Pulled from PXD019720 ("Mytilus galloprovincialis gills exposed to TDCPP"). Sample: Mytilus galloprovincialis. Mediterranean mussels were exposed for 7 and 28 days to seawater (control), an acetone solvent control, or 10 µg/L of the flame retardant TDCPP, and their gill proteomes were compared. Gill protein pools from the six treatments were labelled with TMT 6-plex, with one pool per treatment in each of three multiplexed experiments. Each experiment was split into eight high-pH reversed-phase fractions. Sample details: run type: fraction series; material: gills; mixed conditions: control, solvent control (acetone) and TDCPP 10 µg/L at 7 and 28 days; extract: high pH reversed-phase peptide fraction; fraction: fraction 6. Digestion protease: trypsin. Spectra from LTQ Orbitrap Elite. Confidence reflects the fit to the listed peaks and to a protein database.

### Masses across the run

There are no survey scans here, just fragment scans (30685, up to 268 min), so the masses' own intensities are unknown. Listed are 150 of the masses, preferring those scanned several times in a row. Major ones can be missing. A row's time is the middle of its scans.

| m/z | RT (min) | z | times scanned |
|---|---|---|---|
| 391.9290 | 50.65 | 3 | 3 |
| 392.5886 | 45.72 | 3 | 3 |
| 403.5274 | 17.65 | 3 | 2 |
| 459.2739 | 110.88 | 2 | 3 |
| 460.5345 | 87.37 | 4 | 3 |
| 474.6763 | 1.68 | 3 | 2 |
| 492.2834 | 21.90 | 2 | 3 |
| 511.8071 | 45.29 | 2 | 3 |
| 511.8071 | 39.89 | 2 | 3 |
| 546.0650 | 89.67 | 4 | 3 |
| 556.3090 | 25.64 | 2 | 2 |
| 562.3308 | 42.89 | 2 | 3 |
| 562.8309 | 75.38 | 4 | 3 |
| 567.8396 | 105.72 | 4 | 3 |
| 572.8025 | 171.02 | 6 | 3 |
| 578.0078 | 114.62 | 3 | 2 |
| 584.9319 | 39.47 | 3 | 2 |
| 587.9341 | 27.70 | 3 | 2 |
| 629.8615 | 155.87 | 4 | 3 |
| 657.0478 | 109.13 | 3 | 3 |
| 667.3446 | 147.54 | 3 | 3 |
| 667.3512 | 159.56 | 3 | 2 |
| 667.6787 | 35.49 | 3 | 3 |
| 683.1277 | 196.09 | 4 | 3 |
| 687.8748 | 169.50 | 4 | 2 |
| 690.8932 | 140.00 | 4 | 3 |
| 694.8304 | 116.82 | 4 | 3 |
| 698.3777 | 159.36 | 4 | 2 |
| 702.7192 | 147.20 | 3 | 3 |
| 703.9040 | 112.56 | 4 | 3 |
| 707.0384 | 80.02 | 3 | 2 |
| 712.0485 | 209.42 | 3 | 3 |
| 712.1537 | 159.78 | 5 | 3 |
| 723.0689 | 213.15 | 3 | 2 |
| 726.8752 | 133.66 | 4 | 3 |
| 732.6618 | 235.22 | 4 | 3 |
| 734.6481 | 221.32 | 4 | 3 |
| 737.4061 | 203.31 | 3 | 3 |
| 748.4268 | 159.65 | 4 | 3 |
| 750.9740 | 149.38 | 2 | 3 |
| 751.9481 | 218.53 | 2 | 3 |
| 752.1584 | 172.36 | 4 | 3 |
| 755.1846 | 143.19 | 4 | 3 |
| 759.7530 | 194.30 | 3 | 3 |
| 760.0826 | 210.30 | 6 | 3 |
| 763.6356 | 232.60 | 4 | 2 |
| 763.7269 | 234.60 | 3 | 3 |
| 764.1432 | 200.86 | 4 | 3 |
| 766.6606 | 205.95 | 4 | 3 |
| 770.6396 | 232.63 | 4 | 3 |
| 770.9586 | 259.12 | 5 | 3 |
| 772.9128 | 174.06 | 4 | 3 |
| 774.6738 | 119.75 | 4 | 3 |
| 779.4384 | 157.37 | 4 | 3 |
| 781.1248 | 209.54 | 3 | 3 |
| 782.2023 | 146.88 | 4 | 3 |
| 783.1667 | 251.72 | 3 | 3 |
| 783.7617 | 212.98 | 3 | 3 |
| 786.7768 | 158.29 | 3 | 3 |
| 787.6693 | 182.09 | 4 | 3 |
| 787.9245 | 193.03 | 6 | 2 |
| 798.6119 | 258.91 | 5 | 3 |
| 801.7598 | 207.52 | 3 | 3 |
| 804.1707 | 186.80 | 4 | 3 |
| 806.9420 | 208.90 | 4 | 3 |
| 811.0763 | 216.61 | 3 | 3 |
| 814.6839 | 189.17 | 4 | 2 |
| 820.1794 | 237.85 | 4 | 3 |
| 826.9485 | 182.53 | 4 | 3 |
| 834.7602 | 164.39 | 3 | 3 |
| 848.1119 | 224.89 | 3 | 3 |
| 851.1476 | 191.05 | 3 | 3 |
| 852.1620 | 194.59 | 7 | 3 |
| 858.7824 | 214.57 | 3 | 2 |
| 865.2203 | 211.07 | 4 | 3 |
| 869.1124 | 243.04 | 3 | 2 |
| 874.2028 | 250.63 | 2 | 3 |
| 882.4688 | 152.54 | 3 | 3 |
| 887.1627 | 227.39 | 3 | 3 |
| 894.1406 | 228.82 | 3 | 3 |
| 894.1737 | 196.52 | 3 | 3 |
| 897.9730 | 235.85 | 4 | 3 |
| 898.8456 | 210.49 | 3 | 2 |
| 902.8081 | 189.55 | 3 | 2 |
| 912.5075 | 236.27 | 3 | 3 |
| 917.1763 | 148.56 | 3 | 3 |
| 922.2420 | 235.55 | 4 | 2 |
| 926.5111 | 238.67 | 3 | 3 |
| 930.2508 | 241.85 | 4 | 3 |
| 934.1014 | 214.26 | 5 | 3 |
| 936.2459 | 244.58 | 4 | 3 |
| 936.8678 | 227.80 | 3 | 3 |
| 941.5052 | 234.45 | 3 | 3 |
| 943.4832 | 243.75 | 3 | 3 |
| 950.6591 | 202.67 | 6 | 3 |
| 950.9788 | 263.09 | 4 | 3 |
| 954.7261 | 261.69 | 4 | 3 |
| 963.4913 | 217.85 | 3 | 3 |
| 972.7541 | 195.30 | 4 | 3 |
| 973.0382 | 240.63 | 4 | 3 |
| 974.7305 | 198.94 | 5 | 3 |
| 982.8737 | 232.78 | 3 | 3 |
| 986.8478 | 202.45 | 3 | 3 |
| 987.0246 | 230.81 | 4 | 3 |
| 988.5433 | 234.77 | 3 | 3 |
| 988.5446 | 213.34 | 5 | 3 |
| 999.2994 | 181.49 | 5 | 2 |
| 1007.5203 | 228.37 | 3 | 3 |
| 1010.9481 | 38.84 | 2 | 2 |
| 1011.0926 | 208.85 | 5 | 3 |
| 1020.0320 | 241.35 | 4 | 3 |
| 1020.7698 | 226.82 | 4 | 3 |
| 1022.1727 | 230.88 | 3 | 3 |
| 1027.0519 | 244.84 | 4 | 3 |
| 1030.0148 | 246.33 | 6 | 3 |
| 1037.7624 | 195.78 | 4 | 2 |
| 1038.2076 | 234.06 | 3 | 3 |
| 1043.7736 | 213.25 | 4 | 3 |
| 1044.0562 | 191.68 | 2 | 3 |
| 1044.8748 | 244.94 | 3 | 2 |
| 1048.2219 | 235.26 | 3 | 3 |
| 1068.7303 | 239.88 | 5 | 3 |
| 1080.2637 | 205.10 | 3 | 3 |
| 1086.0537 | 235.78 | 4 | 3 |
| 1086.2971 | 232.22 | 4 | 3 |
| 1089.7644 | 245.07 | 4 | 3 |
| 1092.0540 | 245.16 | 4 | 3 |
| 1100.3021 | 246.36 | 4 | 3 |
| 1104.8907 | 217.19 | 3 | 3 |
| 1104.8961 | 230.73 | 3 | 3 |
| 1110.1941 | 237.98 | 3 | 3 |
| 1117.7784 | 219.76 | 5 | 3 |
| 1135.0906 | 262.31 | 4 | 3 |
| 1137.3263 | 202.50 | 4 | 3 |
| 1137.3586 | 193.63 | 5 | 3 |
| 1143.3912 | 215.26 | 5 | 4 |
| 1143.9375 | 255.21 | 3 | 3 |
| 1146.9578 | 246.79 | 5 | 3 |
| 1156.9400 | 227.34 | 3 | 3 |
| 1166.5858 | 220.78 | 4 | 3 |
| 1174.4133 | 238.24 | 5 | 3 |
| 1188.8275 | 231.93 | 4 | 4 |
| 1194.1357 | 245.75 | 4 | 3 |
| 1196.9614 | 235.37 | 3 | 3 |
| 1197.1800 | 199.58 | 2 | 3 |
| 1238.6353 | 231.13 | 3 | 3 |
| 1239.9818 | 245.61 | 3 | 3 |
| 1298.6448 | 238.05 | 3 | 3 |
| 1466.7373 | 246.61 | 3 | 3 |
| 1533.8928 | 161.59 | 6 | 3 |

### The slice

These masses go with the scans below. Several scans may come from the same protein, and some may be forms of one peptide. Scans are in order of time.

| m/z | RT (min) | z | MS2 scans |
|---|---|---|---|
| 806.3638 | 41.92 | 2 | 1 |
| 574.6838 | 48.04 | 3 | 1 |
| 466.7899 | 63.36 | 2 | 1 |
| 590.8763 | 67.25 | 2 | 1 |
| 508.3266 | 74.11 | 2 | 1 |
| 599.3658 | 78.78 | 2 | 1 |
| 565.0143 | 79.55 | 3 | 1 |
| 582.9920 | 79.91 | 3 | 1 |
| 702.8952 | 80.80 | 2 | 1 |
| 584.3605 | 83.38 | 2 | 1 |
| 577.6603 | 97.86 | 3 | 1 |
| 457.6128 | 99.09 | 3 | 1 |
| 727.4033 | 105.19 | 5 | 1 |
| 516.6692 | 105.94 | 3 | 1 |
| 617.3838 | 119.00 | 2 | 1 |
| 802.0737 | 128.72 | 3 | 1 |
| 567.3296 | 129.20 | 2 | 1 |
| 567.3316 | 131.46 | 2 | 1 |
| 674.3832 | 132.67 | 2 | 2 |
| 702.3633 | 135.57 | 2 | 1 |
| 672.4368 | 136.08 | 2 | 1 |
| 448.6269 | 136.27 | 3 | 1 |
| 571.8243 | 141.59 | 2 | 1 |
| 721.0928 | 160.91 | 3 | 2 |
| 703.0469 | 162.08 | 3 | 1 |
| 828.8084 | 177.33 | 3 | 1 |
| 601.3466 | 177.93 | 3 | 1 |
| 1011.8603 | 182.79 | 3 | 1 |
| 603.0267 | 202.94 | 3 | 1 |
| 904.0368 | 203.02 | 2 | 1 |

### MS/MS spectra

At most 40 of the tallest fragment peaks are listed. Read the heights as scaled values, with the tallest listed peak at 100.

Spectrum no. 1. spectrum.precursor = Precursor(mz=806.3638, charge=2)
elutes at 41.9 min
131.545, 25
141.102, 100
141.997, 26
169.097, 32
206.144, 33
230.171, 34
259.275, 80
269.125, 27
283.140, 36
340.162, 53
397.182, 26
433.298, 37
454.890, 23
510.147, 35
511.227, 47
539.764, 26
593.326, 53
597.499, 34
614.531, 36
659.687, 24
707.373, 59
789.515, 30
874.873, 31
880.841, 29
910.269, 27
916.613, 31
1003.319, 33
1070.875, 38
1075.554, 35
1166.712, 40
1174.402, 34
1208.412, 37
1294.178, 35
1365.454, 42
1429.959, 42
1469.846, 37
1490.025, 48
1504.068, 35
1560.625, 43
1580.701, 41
ID: unknown

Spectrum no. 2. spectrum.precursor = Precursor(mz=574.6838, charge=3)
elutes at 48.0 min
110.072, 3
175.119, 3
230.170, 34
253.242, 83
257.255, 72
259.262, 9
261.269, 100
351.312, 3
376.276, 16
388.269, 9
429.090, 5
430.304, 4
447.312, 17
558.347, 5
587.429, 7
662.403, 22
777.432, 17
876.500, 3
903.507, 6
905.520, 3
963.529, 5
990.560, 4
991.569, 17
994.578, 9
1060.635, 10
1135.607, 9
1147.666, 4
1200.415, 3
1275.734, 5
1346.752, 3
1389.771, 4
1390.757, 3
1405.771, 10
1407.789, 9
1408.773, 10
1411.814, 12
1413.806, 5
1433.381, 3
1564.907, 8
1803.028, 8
ID: [TMT6plex]-K[TMT6plex]ATSVDSQAK[TMT6plex]
Posterior probability: 99%
Identified fragments: y_1 +K[TMT6plex] at 376.276; y_2 +A at 447.312; y_4 +SQ at 662.403; y_5 +D at 777.432; y_6 +V at 876.500; y_7 +S at 963.529; y_9 +AT at 1135.607; b_1 +[TMT6plex]-K[TMT6plex] at 587.429; b_6 at 1060.635; b_7 +S at 1147.666; b_8 +Q at 1275.734; b_9 +A at 1346.752; y_3-NH3 at 558.347; tag ion at 230.170

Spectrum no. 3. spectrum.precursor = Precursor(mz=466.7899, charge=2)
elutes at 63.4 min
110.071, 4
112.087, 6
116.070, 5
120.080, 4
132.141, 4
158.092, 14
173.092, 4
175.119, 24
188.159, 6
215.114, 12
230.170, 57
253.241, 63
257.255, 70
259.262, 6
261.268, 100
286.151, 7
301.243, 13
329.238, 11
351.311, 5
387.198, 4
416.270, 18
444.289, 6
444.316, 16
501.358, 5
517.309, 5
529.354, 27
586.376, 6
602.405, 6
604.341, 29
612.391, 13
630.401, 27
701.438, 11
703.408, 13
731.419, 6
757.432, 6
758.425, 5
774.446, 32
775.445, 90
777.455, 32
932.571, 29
ID: [TMT6plex]-VSLTAGR
Posterior probability: 99%
Identified fragments: y_1 +R at 175.119; y_5 at 517.309; y_6 +S at 604.341; b_1 +[TMT6plex]-V at 329.238; b_2 +S at 416.270; b_3 +L at 529.354; b_4 +T at 630.401; b_5 +A at 701.438; y_1-NH3 at 158.092; y_2-NH3 at 215.114; y_3-NH3 at 286.151; y_4-NH3 at 387.198; b_4-H2O at 612.391; a_1 at 301.243; a_3 at 501.358; a_4 at 602.405; p at 932.571; imm R-NH3 at 112.087; tag ion at 230.170

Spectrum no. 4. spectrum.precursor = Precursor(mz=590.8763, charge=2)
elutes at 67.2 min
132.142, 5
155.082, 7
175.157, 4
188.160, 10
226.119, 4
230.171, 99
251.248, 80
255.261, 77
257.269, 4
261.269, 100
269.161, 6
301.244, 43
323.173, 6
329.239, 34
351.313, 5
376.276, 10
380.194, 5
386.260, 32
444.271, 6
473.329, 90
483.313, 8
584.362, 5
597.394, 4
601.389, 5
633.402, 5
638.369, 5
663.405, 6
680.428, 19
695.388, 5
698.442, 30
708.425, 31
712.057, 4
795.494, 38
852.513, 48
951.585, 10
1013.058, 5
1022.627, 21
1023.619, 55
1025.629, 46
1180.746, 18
ID: [TMT6plex]-VGPPQPK[TMT6plex]
Posterior probability: 99%
Identified fragments: y_1 +K[TMT6plex] at 376.276; y_2 +P at 473.329; y_3 +Q at 601.389; y_4 +P at 698.442; y_5 +P at 795.494; y_6 +G at 852.513; b_1 +[TMT6plex]-V at 329.239; b_2 +G at 386.260; b_3 +P at 483.313; b_5 +PQ at 708.425; y_3-NH3 at 584.362; y_4-H2O at 680.428; a_1 at 301.244; p at 1180.746; int(PPQ) at 323.173; int(GPPQ) at 380.194; tag ion at 230.171

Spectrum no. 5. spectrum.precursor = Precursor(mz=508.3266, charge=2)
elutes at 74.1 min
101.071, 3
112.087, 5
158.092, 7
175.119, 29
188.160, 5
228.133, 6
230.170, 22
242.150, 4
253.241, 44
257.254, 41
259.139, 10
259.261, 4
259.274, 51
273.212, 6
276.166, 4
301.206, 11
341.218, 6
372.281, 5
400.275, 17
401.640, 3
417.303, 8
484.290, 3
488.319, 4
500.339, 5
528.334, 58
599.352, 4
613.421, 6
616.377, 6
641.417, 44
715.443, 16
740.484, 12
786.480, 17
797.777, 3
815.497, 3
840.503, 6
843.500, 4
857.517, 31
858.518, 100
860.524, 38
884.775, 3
ID: [TMT6plex]-AVQLVTR
Posterior probability: 99%
Identified fragments: y_1 +R at 175.119; y_2 +T at 276.166; y_4 +LV at 488.319; y_5 +Q at 616.377; y_6 +V at 715.443; b_1 +[TMT6plex]-A at 301.206; b_2 +V at 400.275; b_3 +Q at 528.334; b_4 +L at 641.417; b_5 +V at 740.484; y_1-NH3 at 158.092; y_2-NH3 at 259.139; y_5-NH3 at 599.352; a_1 at 273.212; a_2 at 372.281; a_3 at 500.339; a_4 at 613.421; int(VQL) at 341.218; imm Q at 101.071; imm R-NH3 at 112.087; tag ion at 230.170

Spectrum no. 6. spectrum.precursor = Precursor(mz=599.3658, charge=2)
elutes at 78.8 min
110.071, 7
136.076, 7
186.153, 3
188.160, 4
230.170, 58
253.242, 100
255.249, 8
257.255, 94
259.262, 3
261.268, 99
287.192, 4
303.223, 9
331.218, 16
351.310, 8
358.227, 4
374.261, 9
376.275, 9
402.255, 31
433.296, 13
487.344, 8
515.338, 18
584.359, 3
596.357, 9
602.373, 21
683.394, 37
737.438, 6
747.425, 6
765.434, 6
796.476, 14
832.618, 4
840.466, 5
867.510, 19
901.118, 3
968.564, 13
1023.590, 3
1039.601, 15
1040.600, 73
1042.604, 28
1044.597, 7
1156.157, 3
ID: [TMT6plex]-TAISYGK[TMT6plex]
Posterior probability: 99%
Identified fragments: y_1 +K[TMT6plex] at 376.275; y_2 +G at 433.296; y_3 +Y at 596.357; y_4 +S at 683.394; y_5 +I at 796.476; y_6 +A at 867.510; b_1 +[TMT6plex]-T at 331.218; b_2 +A at 402.255; b_3 +I at 515.338; b_4 +S at 602.373; b_5 +Y at 765.434; b_4-H2O at 584.359; b_5-H2O at 747.425; a_1 at 303.223; a_2 at 374.261; a_3 at 487.344; a_5 at 737.438; imm Y at 136.076; tag ion at 230.170

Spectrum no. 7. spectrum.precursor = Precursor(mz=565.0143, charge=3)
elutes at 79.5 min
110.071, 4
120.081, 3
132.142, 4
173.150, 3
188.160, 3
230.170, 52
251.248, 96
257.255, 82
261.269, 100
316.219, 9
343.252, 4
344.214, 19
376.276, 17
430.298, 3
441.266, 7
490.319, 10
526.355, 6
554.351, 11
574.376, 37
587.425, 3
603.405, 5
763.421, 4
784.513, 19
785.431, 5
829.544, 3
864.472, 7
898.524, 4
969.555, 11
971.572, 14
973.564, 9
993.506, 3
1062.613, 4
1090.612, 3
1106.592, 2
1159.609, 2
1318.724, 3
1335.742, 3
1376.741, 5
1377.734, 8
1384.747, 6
ID: [TMT6plex]-K[TMT6plex]IETC[Carbamidomethyl]INK[TMT6plex]
Posterior probability: 90%
Identified fragments: y_1 +K[TMT6plex] at 376.276; y_2 +N at 490.319; y_3 +I at 603.405; y_4 +C[Carbamidomethyl] at 763.421; y_5 +T at 864.472; y_6 +E at 993.506; y_7 +I at 1106.592; b_1 +[TMT6plex]-K[TMT6plex] at 587.425; b_3 +IE at 829.544; b_5 +TC[Carbamidomethyl] at 1090.612

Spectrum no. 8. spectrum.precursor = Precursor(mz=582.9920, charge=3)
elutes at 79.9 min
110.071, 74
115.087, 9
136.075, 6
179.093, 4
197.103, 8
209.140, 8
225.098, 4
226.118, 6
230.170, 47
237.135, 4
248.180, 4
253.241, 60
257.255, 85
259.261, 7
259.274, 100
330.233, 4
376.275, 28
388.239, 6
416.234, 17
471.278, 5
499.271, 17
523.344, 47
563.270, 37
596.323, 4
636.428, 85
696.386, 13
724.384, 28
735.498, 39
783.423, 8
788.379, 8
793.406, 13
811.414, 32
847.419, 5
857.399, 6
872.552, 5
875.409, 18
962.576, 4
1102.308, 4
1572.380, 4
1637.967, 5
ID: [TMT6plex]-GEM[Oxidation]PQSHVIFK[TMT6plex]
Posterior probability: 99%
Identified fragments: y_1 +K[TMT6plex] at 376.275; y_2 +F at 523.344; y_3 +I at 636.428; y_4 +V at 735.498; y_5 +H at 872.552; b_2 +[TMT6plex]-GE at 416.234; b_3 +M[Oxidation] at 563.270; b_5 +PQ at 788.379; b_6 +S at 875.409; b_3-CH4SO at 499.271; b_4-CH4SO at 596.323; b_5-CH4SO at 724.384; b_6-CH4SO at 811.414; b_6-H2O at 857.399; a_2 at 388.239; a_6 at 847.419; int(SH-CO) at 197.103; int(HV-CO) at 209.140; int(SH) at 225.098; int(PQ) at 226.118; int(HV) at 237.135; imm H at 110.071; tag ion at 230.170

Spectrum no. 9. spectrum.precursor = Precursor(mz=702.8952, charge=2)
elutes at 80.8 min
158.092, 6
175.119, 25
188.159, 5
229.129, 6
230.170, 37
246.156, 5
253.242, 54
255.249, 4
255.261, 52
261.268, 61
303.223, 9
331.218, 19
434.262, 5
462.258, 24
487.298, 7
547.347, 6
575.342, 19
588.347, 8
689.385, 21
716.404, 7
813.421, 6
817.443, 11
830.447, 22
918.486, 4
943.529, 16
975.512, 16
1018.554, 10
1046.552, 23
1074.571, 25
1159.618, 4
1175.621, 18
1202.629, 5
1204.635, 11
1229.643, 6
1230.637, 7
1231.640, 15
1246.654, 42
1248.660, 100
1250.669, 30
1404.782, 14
ID: [TMT6plex]-TMINQTGAIAR
Posterior probability: 99%
Identified fragments: y_1 +R at 175.119; y_2 +A at 246.156; y_5 +GAI at 487.298; y_6 +T at 588.347; y_7 +Q at 716.404; y_8 +N at 830.447; y_9 +I at 943.529; y_10 +M at 1074.571; b_1 +[TMT6plex]-T at 331.218; b_2 +M at 462.258; b_3 +I at 575.342; b_4 +N at 689.385; b_5 +Q at 817.443; b_6 +T at 918.486; b_7 +G at 975.512; b_8 +A at 1046.552; y_1-NH3 at 158.092; y_2-NH3 at 229.129; y_8-NH3 at 813.421; a_1 at 303.223; a_2 at 434.262; a_3 at 547.347; a_8 at 1018.554; p at 1404.782; tag ion at 230.170

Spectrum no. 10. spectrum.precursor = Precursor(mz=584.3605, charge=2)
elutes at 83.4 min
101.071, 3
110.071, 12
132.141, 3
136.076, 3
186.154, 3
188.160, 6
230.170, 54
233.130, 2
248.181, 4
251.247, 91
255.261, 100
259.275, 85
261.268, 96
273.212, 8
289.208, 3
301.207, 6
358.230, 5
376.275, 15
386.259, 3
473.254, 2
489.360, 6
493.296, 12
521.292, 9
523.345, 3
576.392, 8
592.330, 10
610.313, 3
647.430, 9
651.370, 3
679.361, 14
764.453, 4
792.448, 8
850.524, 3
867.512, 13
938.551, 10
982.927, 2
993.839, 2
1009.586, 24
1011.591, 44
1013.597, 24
ID: [TMT6plex]-AGYASLK[TMT6plex]
Posterior probability: 99%
Identified fragments: y_1 +K[TMT6plex] at 376.275; y_2 +L at 489.360; y_3 +S at 576.392; y_4 +A at 647.430; y_6 +GY at 867.512; b_1 +[TMT6plex]-A at 301.207; b_2 +G at 358.230; b_3 +Y at 521.292; b_4 +A at 592.330; b_5 +S at 679.361; b_6 +L at 792.448; a_1 at 273.212; a_3 at 493.296; a_5 at 651.370; a_6 at 764.453; imm Y at 136.076; tag ion at 230.170

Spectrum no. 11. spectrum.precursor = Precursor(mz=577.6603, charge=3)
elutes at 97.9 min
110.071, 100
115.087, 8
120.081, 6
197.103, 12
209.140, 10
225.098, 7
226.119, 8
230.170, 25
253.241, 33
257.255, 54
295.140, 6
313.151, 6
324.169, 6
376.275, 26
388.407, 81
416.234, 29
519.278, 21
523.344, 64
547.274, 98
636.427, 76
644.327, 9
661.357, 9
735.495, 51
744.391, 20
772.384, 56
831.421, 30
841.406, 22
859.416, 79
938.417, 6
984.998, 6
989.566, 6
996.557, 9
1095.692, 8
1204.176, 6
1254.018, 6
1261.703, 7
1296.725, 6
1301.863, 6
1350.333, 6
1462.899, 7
Relative to scan 8, the neutral mass is about 16.00 Da lighter. The peaks in common include scan 8's b_2, y_1, y_2, y_3 and y_4. Moved by the same mass: scan 8's b_3 to 547.274, b_5 to 772.384, b_6 to 859.416.
ID: [TMT6plex]-GEMPQSHVIFK[TMT6plex]
Posterior probability: 99%
Identified fragments: y_1 +K[TMT6plex] at 376.275; y_2 +F at 523.344; y_3 +I at 636.427; y_4 +V at 735.495; b_2 +[TMT6plex]-GE at 416.234; b_3 +M at 547.274; b_4 +P at 644.327; b_5 +Q at 772.384; b_6 +S at 859.416; b_6-H2O at 841.406; a_3 at 519.278; a_5 at 744.391; a_6 at 831.421; int(SH-CO) at 197.103; int(SH) at 225.098; int(PQ) at 226.119; int(PQS-H2O) at 295.140; int(PQS) at 313.151; int(SHV) at 324.169; imm H at 110.071; imm F at 120.081; tag ion at 230.170

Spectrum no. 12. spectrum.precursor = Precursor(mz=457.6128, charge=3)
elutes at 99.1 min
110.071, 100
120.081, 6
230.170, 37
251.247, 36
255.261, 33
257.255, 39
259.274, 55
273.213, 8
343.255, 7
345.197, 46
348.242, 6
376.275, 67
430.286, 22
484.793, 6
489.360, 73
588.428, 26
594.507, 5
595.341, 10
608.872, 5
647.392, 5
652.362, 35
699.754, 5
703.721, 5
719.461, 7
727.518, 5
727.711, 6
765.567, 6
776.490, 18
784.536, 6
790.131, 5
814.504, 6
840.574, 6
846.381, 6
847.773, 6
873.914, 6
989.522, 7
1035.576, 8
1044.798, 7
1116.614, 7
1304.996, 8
ID: [TMT6plex]-DLHGMVLK[TMT6plex]
Posterior probability: 95%
Identified fragments: y_1 +K[TMT6plex] at 376.275; y_2 +L at 489.360; y_3 +V at 588.428; y_4 +M at 719.461; y_5 +G at 776.490; b_1 +[TMT6plex]-D at 345.197; b_3 +LH at 595.341; b_4 +G at 652.362; a_2 at 430.286; imm H at 110.071; tag ion at 230.170

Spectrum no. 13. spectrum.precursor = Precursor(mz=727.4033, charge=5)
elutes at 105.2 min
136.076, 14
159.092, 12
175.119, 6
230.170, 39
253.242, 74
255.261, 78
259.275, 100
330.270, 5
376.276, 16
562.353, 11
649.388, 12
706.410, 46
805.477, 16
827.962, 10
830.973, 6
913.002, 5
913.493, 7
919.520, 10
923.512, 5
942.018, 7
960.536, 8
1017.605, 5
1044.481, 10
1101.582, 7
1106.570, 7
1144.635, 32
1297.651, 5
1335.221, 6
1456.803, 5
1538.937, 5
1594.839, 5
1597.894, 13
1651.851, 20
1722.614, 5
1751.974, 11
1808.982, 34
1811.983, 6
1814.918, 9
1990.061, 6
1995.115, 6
ID: [TMT6plex]-K[TMT6plex]EEDK[TMT6plex]DTQYGPGPSLRPQNVGSWK[TMT6plex]
Posterior probability: 99%
Identified fragments: y_1 +K[TMT6plex] at 376.276; y_2 +W at 562.353; y_3 +S at 649.388; y_4 +G at 706.410; y_5 +V at 805.477; y_6 +N at 919.520; y_8 +PQ at 1144.635; y_12 at 1597.894; y_13^2 +G at 827.962; y_14 +P at 1751.974; y_15 +G at 1808.982; b_4 at 960.536; b_9^2 at 913.002; b_14-H2O^2 at 1101.582; imm Y at 136.076; imm W at 159.092; tag ion at 230.170

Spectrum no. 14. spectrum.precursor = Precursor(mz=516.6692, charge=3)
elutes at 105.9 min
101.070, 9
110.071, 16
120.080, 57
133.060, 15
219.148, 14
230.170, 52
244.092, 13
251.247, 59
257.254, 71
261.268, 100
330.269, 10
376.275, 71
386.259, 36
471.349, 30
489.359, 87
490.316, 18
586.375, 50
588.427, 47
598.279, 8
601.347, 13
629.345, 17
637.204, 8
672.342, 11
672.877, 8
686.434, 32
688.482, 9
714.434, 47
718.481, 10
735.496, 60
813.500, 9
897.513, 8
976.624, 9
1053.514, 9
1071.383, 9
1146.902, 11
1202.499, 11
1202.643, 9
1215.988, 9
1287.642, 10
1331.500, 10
ID: LK[TMT6plex]DQVFVIK[TMT6plex]
Posterior probability: 99%
Identified fragments: y_1 +K[TMT6plex] at 376.275; y_2 +I at 489.359; y_3 +V at 588.427; y_4 +F at 735.496; b_2 +LK[TMT6plex] at 471.349; b_3 +D at 586.375; b_4 +Q at 714.434; b_5 +V at 813.500; int(DQ) at 244.092; int(K[TMT6plex]DQ) at 601.347; imm Q at 101.070; imm F at 120.080; tag ion at 230.170

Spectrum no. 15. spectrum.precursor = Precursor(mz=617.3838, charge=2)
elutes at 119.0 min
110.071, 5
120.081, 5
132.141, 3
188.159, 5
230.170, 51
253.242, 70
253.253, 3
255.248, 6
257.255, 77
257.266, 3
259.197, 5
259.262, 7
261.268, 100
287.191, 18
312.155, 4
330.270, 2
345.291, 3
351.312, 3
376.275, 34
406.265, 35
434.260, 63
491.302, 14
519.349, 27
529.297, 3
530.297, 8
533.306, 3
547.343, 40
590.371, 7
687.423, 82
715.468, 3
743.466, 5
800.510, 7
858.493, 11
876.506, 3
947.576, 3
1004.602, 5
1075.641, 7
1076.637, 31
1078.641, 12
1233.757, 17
ID: [TMT6plex]-GFIPVDK[TMT6plex]
Posterior probability: 99%
Identified fragments: y_1 +K[TMT6plex] at 376.275; y_2 +D at 491.302; y_3 +V at 590.371; y_4 +P at 687.423; y_5 +I at 800.510; y_6 +F at 947.576; b_1 +[TMT6plex]-G at 287.191; b_2 +F at 434.260; b_3 +I at 547.343; b_5 +PV at 743.466; b_6 +D at 858.493; a_1 at 259.197; a_2 at 406.265; a_3 at 519.349; a_5 at 715.468; p at 1233.757; int(PVD) at 312.155; imm F at 120.081; tag ion at 230.170

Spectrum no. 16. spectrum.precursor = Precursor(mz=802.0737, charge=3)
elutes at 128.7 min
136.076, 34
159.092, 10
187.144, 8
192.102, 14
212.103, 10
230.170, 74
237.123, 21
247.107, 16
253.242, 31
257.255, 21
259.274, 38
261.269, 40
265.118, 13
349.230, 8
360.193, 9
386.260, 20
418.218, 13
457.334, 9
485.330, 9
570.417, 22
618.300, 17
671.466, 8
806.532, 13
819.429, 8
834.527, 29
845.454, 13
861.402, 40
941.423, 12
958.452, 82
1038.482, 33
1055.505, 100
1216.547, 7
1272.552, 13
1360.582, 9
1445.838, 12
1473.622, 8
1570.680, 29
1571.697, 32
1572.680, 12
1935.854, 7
ID: YTLVK[TMT6plex]PNSGC[Carbamidomethyl]PPGWAEGWR
Posterior probability: 99%
Identified fragments: y_3 +GWR at 418.218; y_5 +AE at 618.300; y_7 +GW at 861.402; y_8 +P at 958.452; y_9 +P at 1055.505; y_11 +GC[Carbamidomethyl] at 1272.552; y_13 +NS at 1473.622; y_14 +P at 1570.680; b_2 +YT at 265.118; b_5 +LVK[TMT6plex] at 834.527; y_8-NH3 at 941.423; y_9-NH3 at 1038.482; b_2-H2O at 247.107; b_3-H2O at 360.193; a_2 at 237.123; a_5 at 806.532; int(PN) at 212.103; int(VK[TMT6plex]) at 457.334; int(LVK[TMT6plex]) at 570.417; int(TLVK[TMT6plex]) at 671.466; imm Y at 136.076; imm W at 159.092; tag ion at 230.170; y_14 iso1 at 1571.697

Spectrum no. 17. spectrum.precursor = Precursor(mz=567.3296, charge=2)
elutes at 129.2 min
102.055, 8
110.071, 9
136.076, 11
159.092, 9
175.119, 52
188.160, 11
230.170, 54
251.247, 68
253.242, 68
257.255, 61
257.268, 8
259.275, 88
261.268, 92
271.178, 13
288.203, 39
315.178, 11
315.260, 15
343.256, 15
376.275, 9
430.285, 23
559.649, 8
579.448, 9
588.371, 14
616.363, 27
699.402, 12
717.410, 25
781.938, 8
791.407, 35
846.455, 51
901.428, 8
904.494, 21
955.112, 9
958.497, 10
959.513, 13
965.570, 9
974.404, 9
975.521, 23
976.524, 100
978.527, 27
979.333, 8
ID: [TMT6plex]-LSWTELR
Posterior probability: 99%
Identified fragments: y_1 +R at 175.119; y_2 +L at 288.203; y_6 at 791.407; b_1 +[TMT6plex]-L at 343.256; b_2 +S at 430.285; b_3 +W at 616.363; b_4 +T at 717.410; b_5 +E at 846.455; y_2-NH3 at 271.178; b_4-H2O at 699.402; a_1 at 315.260; a_3 at 588.371; imm E at 102.055; imm W at 159.092; tag ion at 230.170

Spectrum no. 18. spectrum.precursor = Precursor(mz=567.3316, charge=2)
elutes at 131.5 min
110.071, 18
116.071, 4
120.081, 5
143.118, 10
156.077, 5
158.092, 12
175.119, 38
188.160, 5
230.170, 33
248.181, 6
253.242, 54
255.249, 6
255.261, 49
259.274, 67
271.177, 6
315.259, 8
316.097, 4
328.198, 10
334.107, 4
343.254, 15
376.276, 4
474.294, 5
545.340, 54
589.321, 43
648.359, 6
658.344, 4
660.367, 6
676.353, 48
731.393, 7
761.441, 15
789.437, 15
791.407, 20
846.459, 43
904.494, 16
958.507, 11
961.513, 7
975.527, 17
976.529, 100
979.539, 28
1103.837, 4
ID: [TMT6plex]-LMDSIGLR
Posterior probability: 99%
Identified fragments: y_1 +R at 175.119; y_5 at 545.340; y_6 +D at 660.367; y_7 +M at 791.407; b_1 +[TMT6plex]-L at 343.254; b_2 +M at 474.294; b_3 +D at 589.321; b_4 +S at 676.353; b_5 +I at 789.437; b_6 +G at 846.459; y_1-NH3 at 158.092; y_2-NH3 at 271.177; y_3-NH3 at 328.198; b_4-H2O at 658.344; a_1 at 315.259; a_4 at 648.359; a_5 at 761.441; int(MDS-H2O) at 316.097; int(MDS) at 334.107; tag ion at 230.170

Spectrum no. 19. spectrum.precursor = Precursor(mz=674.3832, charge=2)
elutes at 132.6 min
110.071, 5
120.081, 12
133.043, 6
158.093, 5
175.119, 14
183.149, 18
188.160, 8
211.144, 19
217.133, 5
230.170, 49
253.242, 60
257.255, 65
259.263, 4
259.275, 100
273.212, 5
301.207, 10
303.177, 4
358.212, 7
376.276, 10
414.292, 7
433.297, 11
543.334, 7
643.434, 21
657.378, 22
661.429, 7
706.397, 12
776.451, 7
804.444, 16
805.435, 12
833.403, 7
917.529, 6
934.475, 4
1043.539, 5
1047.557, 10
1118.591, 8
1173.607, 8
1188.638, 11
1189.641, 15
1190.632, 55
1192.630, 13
ID: [TMT6plex]-ALENFIANAR
Posterior probability: 99%
Identified fragments: y_1 +R at 175.119; y_7 at 805.435; y_8 +E at 934.475; y_9 +L at 1047.557; b_1 +[TMT6plex]-A at 301.207; b_2 +L at 414.292; b_3 +E at 543.334; b_4 +N at 657.378; b_5 +F at 804.444; b_6 +I at 917.529; y_1-NH3 at 158.093; a_1 at 273.212; a_5 at 776.451; imm F at 120.081; tag ion at 230.170

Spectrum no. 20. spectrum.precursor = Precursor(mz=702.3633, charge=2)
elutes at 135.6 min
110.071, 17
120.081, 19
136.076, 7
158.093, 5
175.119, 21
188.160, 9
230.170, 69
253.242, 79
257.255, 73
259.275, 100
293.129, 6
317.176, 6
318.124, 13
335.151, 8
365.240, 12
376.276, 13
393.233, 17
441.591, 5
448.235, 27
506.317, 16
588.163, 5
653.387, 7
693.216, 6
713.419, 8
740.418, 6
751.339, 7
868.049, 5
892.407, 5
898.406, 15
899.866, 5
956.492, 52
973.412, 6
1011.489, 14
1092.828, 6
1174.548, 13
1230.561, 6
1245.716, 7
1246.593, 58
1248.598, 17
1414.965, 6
ID: [TMT6plex]-YLFSTDIC[Carbamidomethyl]R
Posterior probability: 99%
Identified fragments: y_1 +R at 175.119; y_2 +C[Carbamidomethyl] at 335.151; y_3 +I at 448.235; y_6 +STD at 751.339; y_7 +F at 898.406; y_8 +L at 1011.489; b_1 +[TMT6plex]-Y at 393.233; b_2 +L at 506.317; b_3 +F at 653.387; b_4 +S at 740.418; b_6 +TD at 956.492; y_1-NH3 at 158.093; y_2-NH3 at 318.124; a_1 at 365.240; imm F at 120.081; imm Y at 136.076; tag ion at 230.170

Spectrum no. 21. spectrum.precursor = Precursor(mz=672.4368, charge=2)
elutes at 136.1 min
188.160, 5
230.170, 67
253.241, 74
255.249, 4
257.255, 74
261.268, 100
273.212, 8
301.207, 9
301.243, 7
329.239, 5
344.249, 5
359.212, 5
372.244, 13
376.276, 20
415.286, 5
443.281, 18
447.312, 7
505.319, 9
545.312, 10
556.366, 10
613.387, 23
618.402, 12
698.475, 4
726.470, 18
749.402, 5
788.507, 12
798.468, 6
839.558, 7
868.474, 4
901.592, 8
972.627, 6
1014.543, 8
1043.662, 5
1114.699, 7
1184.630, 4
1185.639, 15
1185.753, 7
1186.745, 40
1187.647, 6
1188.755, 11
ID: [TMT6plex]-AAALGILEK[TMT6plex]
Posterior probability: 99%
Identified fragments: y_1 +K[TMT6plex] at 376.276; y_2 +E at 505.319; y_3 +L at 618.402; y_5 +GI at 788.507; y_6 +L at 901.592; y_7 +A at 972.627; y_8 +A at 1043.662; b_1 +[TMT6plex]-A at 301.207; b_2 +A at 372.244; b_3 +A at 443.281; b_4 +L at 556.366; b_5 +G at 613.387; b_6 +I at 726.470; b_7 +L at 839.558; a_1 at 273.212; a_2 at 344.249; a_3 at 415.286; a_6 at 698.475; tag ion at 230.170

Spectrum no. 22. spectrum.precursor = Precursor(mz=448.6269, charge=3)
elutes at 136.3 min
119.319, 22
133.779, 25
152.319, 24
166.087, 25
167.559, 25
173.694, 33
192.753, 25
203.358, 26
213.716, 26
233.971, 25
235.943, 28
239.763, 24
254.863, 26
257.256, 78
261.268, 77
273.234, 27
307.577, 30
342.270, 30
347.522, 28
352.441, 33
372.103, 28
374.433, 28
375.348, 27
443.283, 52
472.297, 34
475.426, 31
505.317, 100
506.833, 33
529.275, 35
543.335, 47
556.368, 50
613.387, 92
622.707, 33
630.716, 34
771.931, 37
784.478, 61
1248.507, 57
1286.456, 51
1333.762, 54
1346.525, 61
Same neutral mass as scan 21, in a different charge state and at about the same time. Recurring here: scan 21's b_3, b_4, b_5 and y_2.
ID: [TMT6plex]-AAALGILEK[TMT6plex]
Posterior probability: 95%
Identified fragments: y_2 +EK[TMT6plex] at 505.317; b_3 +[TMT6plex]-AAA at 443.283; b_4 +L at 556.368; b_5 +G at 613.387

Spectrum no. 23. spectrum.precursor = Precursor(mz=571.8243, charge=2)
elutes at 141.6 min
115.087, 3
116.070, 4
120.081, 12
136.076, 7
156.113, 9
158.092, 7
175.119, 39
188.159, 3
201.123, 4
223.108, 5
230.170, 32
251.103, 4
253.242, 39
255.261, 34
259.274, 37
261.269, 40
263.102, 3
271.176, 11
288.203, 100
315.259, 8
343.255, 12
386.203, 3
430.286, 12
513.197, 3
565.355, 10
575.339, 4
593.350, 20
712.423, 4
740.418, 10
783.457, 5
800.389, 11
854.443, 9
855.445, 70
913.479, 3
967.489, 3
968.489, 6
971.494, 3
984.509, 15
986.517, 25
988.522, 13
ID: [TMT6plex]-LSYFDIR
Posterior probability: 70%
Other contenders: [TMT6plex]-ISYFDIR [30%]
Identified fragments, assuming the first: y_1 +R at 175.119; y_2 +I at 288.203; y_6 at 800.389; b_1 +[TMT6plex]-L at 343.255; b_2 +S at 430.286; b_3 +Y at 593.350; b_4 +F at 740.418; b_5 +D at 855.445; y_1-NH3 at 158.092; y_2-NH3 at 271.176; y_3-NH3 at 386.203; b_3-H2O at 575.339; a_1 at 315.259; a_3 at 565.355; a_4 at 712.423; int(SY-CO) at 223.108; int(SY) at 251.103; int(FD) at 263.102; int(SYFD) at 513.197; imm F at 120.081; imm Y at 136.076; tag ion at 230.170

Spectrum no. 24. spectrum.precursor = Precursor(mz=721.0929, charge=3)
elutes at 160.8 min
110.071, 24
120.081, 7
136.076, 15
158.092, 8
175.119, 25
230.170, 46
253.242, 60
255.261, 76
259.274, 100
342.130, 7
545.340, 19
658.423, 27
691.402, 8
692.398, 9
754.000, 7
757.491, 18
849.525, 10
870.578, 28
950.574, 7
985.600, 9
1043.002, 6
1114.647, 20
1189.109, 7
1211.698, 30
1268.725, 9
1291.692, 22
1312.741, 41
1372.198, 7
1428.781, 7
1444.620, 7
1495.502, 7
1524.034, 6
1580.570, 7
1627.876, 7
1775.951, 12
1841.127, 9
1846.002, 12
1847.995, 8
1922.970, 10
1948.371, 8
ID: [TMT6plex]-FK[TMT6plex]DTPEDIVIVSALR
Posterior probability: 99%
Identified fragments: y_1 +R at 175.119; y_5 at 545.340; y_6 +I at 658.423; y_7 +V at 757.491; y_8 +I at 870.578; y_9 +D at 985.600; y_10 +E at 1114.647; y_11 +P at 1211.698; y_12 +T at 1312.741; b_3 +[TMT6plex]-FK[TMT6plex]D at 849.525; b_4 +T at 950.574; b_7 +PED at 1291.692; y_1-NH3 at 158.092; int(PED) at 342.130; imm F at 120.081; tag ion at 230.170

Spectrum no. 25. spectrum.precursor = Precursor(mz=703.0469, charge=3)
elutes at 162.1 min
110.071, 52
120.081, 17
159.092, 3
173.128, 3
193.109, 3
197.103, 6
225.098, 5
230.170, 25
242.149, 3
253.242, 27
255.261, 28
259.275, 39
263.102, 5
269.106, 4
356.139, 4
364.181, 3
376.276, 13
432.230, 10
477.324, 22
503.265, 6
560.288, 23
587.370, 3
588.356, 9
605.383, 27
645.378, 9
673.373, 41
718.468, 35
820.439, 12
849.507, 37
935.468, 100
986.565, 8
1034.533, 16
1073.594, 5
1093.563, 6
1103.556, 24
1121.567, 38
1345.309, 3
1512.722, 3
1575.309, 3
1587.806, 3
ID: [TMT6plex]-SDAGLFDVSHMLQTK[TMT6plex]
Posterior probability: 99%
Identified fragments: y_1 +K[TMT6plex] at 376.276; y_2 +T at 477.324; y_3 +Q at 605.383; y_4 +L at 718.468; y_5 +M at 849.507; y_6 +H at 986.565; y_7 +S at 1073.594; b_2 +[TMT6plex]-SD at 432.230; b_3 +A at 503.265; b_4 +G at 560.288; b_5 +L at 673.373; b_6 +F at 820.439; b_7 +D at 935.468; b_8 +V at 1034.533; b_9 +S at 1121.567; y_3-H2O at 587.370; y_3-NH3 at 588.356; b_9-H2O at 1103.556; a_5 at 645.378; int(SH-CO) at 197.103; int(SH) at 225.098; int(LQ) at 242.149; int(FD) at 263.102; int(HM) at 269.106; int(SHM) at 356.139; imm H at 110.071; imm F at 120.081; tag ion at 230.170

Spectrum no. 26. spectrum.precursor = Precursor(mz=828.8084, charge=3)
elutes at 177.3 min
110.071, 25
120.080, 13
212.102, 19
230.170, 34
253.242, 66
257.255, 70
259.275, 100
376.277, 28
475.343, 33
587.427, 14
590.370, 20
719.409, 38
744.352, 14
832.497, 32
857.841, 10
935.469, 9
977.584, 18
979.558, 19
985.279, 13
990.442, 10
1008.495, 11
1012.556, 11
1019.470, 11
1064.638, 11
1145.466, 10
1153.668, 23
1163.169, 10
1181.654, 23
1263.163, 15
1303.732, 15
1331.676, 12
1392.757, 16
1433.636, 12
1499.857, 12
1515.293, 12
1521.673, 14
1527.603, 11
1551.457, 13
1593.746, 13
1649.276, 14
ID: [TMT6plex]-K[TMT6plex]FQDGFPNLFIEDVK[TMT6plex]
Posterior probability: 99%
Identified fragments: y_1 +K[TMT6plex] at 376.277; y_2 +V at 475.343; y_3 +D at 590.370; y_4 +E at 719.409; y_5 +I at 832.497; y_6 +F at 979.558; y_9 +PNL at 1303.732; b_1 +[TMT6plex]-K[TMT6plex] at 587.427; b_4 +FQD at 977.584; b_6 +GF at 1181.654; b_8 +PN at 1392.757; a_6 at 1153.668; imm F at 120.080; tag ion at 230.170

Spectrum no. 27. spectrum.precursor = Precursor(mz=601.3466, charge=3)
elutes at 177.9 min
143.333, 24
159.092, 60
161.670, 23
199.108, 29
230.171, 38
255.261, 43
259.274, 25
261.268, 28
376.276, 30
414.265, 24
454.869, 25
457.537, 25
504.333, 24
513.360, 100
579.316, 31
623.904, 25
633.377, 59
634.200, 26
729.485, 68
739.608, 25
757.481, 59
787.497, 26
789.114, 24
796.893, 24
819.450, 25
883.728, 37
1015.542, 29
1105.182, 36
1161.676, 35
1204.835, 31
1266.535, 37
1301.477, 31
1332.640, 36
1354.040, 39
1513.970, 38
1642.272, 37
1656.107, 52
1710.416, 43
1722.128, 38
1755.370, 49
ID: [TMT6plex]-LLGPFPEWEQK[TMT6plex]
Posterior probability: 99%
Identified fragments: y_1 +K[TMT6plex] at 376.276; y_2 +Q at 504.333; y_3 +E at 633.377; y_4 +W at 819.450; b_3 +[TMT6plex]-LLG at 513.360; b_5 +PF at 757.481; a_5 at 729.485; imm W at 159.092; tag ion at 230.171

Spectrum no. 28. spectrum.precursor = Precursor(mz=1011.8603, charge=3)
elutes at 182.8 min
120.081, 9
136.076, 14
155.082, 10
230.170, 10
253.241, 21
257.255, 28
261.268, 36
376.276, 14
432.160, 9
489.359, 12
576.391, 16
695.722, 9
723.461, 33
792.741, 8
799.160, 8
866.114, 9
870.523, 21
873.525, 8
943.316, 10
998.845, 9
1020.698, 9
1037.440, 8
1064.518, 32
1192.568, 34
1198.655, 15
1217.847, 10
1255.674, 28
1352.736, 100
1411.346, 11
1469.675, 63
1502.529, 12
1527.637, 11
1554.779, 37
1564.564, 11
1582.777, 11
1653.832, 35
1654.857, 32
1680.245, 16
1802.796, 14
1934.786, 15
ID: [TMT6plex]-DRDEATFQYNIVPGPGSSFFSIK[TMT6plex]
Posterior probability: 99%
Identified fragments: y_1 +K[TMT6plex] at 376.276; y_2 +I at 489.359; y_3 +S at 576.391; y_4 +F at 723.461; y_5 +F at 870.523; y_9 at 1198.655; y_10 +G at 1255.674; y_11 +P at 1352.736; b_7 at 1064.518; b_8 +Q at 1192.568; b_10 +YN at 1469.675; b_11 +I at 1582.777; a_11 at 1554.779; int(PG) at 155.082; imm F at 120.081; imm Y at 136.076; tag ion at 230.170

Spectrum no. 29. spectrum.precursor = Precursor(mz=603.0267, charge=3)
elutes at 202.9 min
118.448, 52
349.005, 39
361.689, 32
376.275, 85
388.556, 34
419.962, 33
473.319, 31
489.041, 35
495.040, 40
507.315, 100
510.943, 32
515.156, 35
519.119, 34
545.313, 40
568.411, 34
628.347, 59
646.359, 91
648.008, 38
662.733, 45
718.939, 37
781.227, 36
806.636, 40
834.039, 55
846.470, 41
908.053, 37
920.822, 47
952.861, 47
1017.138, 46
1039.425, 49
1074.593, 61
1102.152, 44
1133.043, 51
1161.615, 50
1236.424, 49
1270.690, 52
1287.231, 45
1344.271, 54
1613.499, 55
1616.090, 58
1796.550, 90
ID: [TMT6plex]-SLDTVTLDLLMK[TMT6plex]
Posterior probability: 99%
Identified fragments: y_1 +K[TMT6plex] at 376.275; y_2 +M at 507.315; b_3 +[TMT6plex]-SLD at 545.313; b_4 +T at 646.359; b_6 +VT at 846.470; b_8 +LD at 1074.593; b_4-H2O at 628.347

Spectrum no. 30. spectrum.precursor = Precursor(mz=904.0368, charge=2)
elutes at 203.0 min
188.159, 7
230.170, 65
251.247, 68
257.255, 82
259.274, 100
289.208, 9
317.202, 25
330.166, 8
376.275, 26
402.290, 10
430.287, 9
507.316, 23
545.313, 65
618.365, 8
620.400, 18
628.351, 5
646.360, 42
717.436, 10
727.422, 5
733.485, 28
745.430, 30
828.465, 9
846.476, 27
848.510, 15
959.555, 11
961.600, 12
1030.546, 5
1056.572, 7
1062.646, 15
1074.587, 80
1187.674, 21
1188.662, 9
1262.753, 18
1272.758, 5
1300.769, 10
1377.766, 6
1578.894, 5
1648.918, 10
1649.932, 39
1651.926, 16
The same neutral mass as scan 29, at another charge and at about the same time. Recurring here: scan 29's b_3, b_4, b_6, b_8, y_1 and y_2.
ID: [TMT6plex]-SLDTVTLDLLMK[TMT6plex]
Posterior probability: 99%
Identified fragments: y_1 +K[TMT6plex] at 376.275; y_2 +M at 507.316; y_3 +L at 620.400; y_4 +L at 733.485; y_5 +D at 848.510; y_6 +L at 961.600; y_7 +T at 1062.646; y_9 +TV at 1262.753; b_1 +[TMT6plex]-S at 317.202; b_2 +L at 430.287; b_3 +D at 545.313; b_4 +T at 646.360; b_5 +V at 745.430; b_6 +T at 846.476; b_7 +L at 959.555; b_8 +D at 1074.587; b_9 +L at 1187.674; b_10 +L at 1300.769; b_4-H2O at 628.351; b_5-H2O at 727.422; b_6-H2O at 828.465; b_8-H2O at 1056.572; a_1 at 289.208; a_2 at 402.290; a_4 at 618.365; a_5 at 717.436; a_10 at 1272.758; int(LDT) at 330.166; tag ion at 230.170

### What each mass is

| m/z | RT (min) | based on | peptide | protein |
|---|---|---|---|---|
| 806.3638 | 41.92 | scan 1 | unknown | - |
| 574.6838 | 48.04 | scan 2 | [TMT6plex]-K[TMT6plex]ATSVDSQAK[TMT6plex] | Rieske domain-containing protein (A0A8B6CDT6) |
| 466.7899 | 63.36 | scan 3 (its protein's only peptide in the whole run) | [TMT6plex]-VSLTAGR | Coatomer subunit delta (A0A8B6E248) (rests on one peptide) |
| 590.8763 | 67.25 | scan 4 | [TMT6plex]-VGPPQPK[TMT6plex] | Dynein heavy chain tail domain-containing protein (A0A8B6FLH4) |
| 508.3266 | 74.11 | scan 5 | [TMT6plex]-AVQLVTR | Actin-related protein 2/3 complex subunit 5 (A0A8B6DAL8) |
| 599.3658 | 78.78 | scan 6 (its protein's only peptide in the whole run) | [TMT6plex]-TAISYGK[TMT6plex] | Fatty acid-binding protein 7, brain (A0A8B6CDJ8) (rests on one peptide) |
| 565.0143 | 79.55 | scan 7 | [TMT6plex]-K[TMT6plex]IETC[Carbamidomethyl]INK[TMT6plex] | Poly [ADP-ribose] polymerase (A0A8B6HEG2) |
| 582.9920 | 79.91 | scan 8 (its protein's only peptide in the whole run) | [TMT6plex]-GEM[Oxidation]PQSHVIFK[TMT6plex] | Uncharacterized protein (A0A8B6G2Q0) (rests on one peptide) |
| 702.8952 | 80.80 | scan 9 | [TMT6plex]-TMINQTGAIAR | Prostaglandin-H2 D-isomerase / glutathione transferase (A0A8B6DV09) |
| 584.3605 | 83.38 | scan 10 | [TMT6plex]-AGYASLK[TMT6plex] | Poly [ADP-ribose] polymerase (A0A8B6HEG2) |
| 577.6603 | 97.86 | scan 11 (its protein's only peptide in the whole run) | [TMT6plex]-GEMPQSHVIFK[TMT6plex] | Uncharacterized protein (A0A8B6G2Q0) (rests on one peptide) |
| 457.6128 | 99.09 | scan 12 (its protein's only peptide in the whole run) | [TMT6plex]-DLHGMVLK[TMT6plex] | Translation initiation factor eIF2B subunit epsilon (A0A8B6HJ21) (rests on one peptide) |
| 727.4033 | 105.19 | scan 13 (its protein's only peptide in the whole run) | [TMT6plex]-K[TMT6plex]EEDK[TMT6plex]DTQYGPGPSLRPQNVGSWK[TMT6plex] | BAT2 N-terminal domain-containing protein (A0A8B6FTL8) (rests on one peptide) |
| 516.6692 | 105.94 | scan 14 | LK[TMT6plex]DQVFVIK[TMT6plex] | a variant or close relative of Rho GDP-dissociation inhibitor 3 (A0A8B6CIZ4) |
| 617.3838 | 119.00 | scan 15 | [TMT6plex]-GFIPVDK[TMT6plex] | Rieske domain-containing protein (A0A8B6CDT6) |
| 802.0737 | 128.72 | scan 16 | YTLVK[TMT6plex]PNSGC[Carbamidomethyl]PPGWAEGWR | Apextrin C-terminal domain-containing protein (A0A8B6EPD9) |
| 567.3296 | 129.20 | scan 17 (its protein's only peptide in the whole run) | [TMT6plex]-LSWTELR | Sulfhydryl light chain (A0A8B6BNR2) (rests on one peptide) |
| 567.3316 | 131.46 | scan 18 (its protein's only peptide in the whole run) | [TMT6plex]-LMDSIGLR | EF-hand domain-containing protein (A0A8B6FAA7) (rests on one peptide) |
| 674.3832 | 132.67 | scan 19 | [TMT6plex]-ALENFIANAR | Glycogen debranching enzyme (A0A8B6DTR6) |
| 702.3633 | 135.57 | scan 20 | [TMT6plex]-YLFSTDIC[Carbamidomethyl]R | Lysosome membrane protein 2 (A0A8B6G1C0) |
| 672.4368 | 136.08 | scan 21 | [TMT6plex]-AAALGILEK[TMT6plex] | Rieske domain-containing protein (A0A8B6CDT6) |
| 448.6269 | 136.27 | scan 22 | [TMT6plex]-AAALGILEK[TMT6plex] | Rieske domain-containing protein (A0A8B6CDT6) |
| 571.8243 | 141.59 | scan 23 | [TMT6plex]-LSYFDIR (I or L uncertain) | Prostaglandin-H2 D-isomerase / glutathione transferase (A0A8B6DV09) |
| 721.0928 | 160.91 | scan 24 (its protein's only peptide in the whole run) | [TMT6plex]-FK[TMT6plex]DTPEDIVIVSALR | Acetyl-CoA acyltransferase 1 (A0A8B6GH19) (rests on one peptide) |
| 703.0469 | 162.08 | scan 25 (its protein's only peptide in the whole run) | [TMT6plex]-SDAGLFDVSHMLQTK[TMT6plex] | Aminomethyltransferase (A0A8B6FVJ7) (rests on one peptide) |
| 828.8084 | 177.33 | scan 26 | [TMT6plex]-K[TMT6plex]FQDGFPNLFIEDVK[TMT6plex] | Ribose-phosphate pyrophosphokinase (A0A8B6F652) |
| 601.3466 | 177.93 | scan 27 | [TMT6plex]-LLGPFPEWEQK[TMT6plex] | Glycogen debranching enzyme (A0A8B6DTR6) |
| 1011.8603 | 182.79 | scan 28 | [TMT6plex]-DRDEATFQYNIVPGPGSSFFSIK[TMT6plex] | Uncharacterized protein (A0A8B6HIH3) |
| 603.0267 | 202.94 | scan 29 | [TMT6plex]-SLDTVTLDLLMK[TMT6plex] | Actin-related protein 2/3 complex subunit 5 (A0A8B6DAL8) |
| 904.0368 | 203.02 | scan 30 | [TMT6plex]-SLDTVTLDLLMK[TMT6plex] | Actin-related protein 2/3 complex subunit 5 (A0A8B6DAL8) |

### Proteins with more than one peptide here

- Scans 2, 15, 21 and 22: 3 peptides of Rieske domain-containing protein (MGAL_10B086507, A0A8B6CDT6). These scans cover residues 592-601, 787-793 and 835-843 of its 939 residues.
- Scans 5, 29 and 30: 2 peptides of Actin-related protein 2/3 complex subunit 5 (MGAL_10B032881, A0A8B6DAL8). These scans cover residues 74-80 and 96-107 of its 150 residues.
- Scans 7 and 10: 2 peptides of Poly [ADP-ribose] polymerase (MGAL_10B064142, A0A8B6HEG2). These scans cover residues 437-451 of its 745 residues.
- Scans 9 and 23: 2 peptides of Prostaglandin-H2 D-isomerase / glutathione transferase (MGAL_10B026013, A0A8B6DV09). These scans cover residues 7-13 and 61-71 of its 208 residues.
- Scans 19 and 27: 2 peptides of Glycogen debranching enzyme (MGAL_10B033162, A0A8B6DTR6). These scans cover residues 148-158 and 409-418 of its 1568 residues.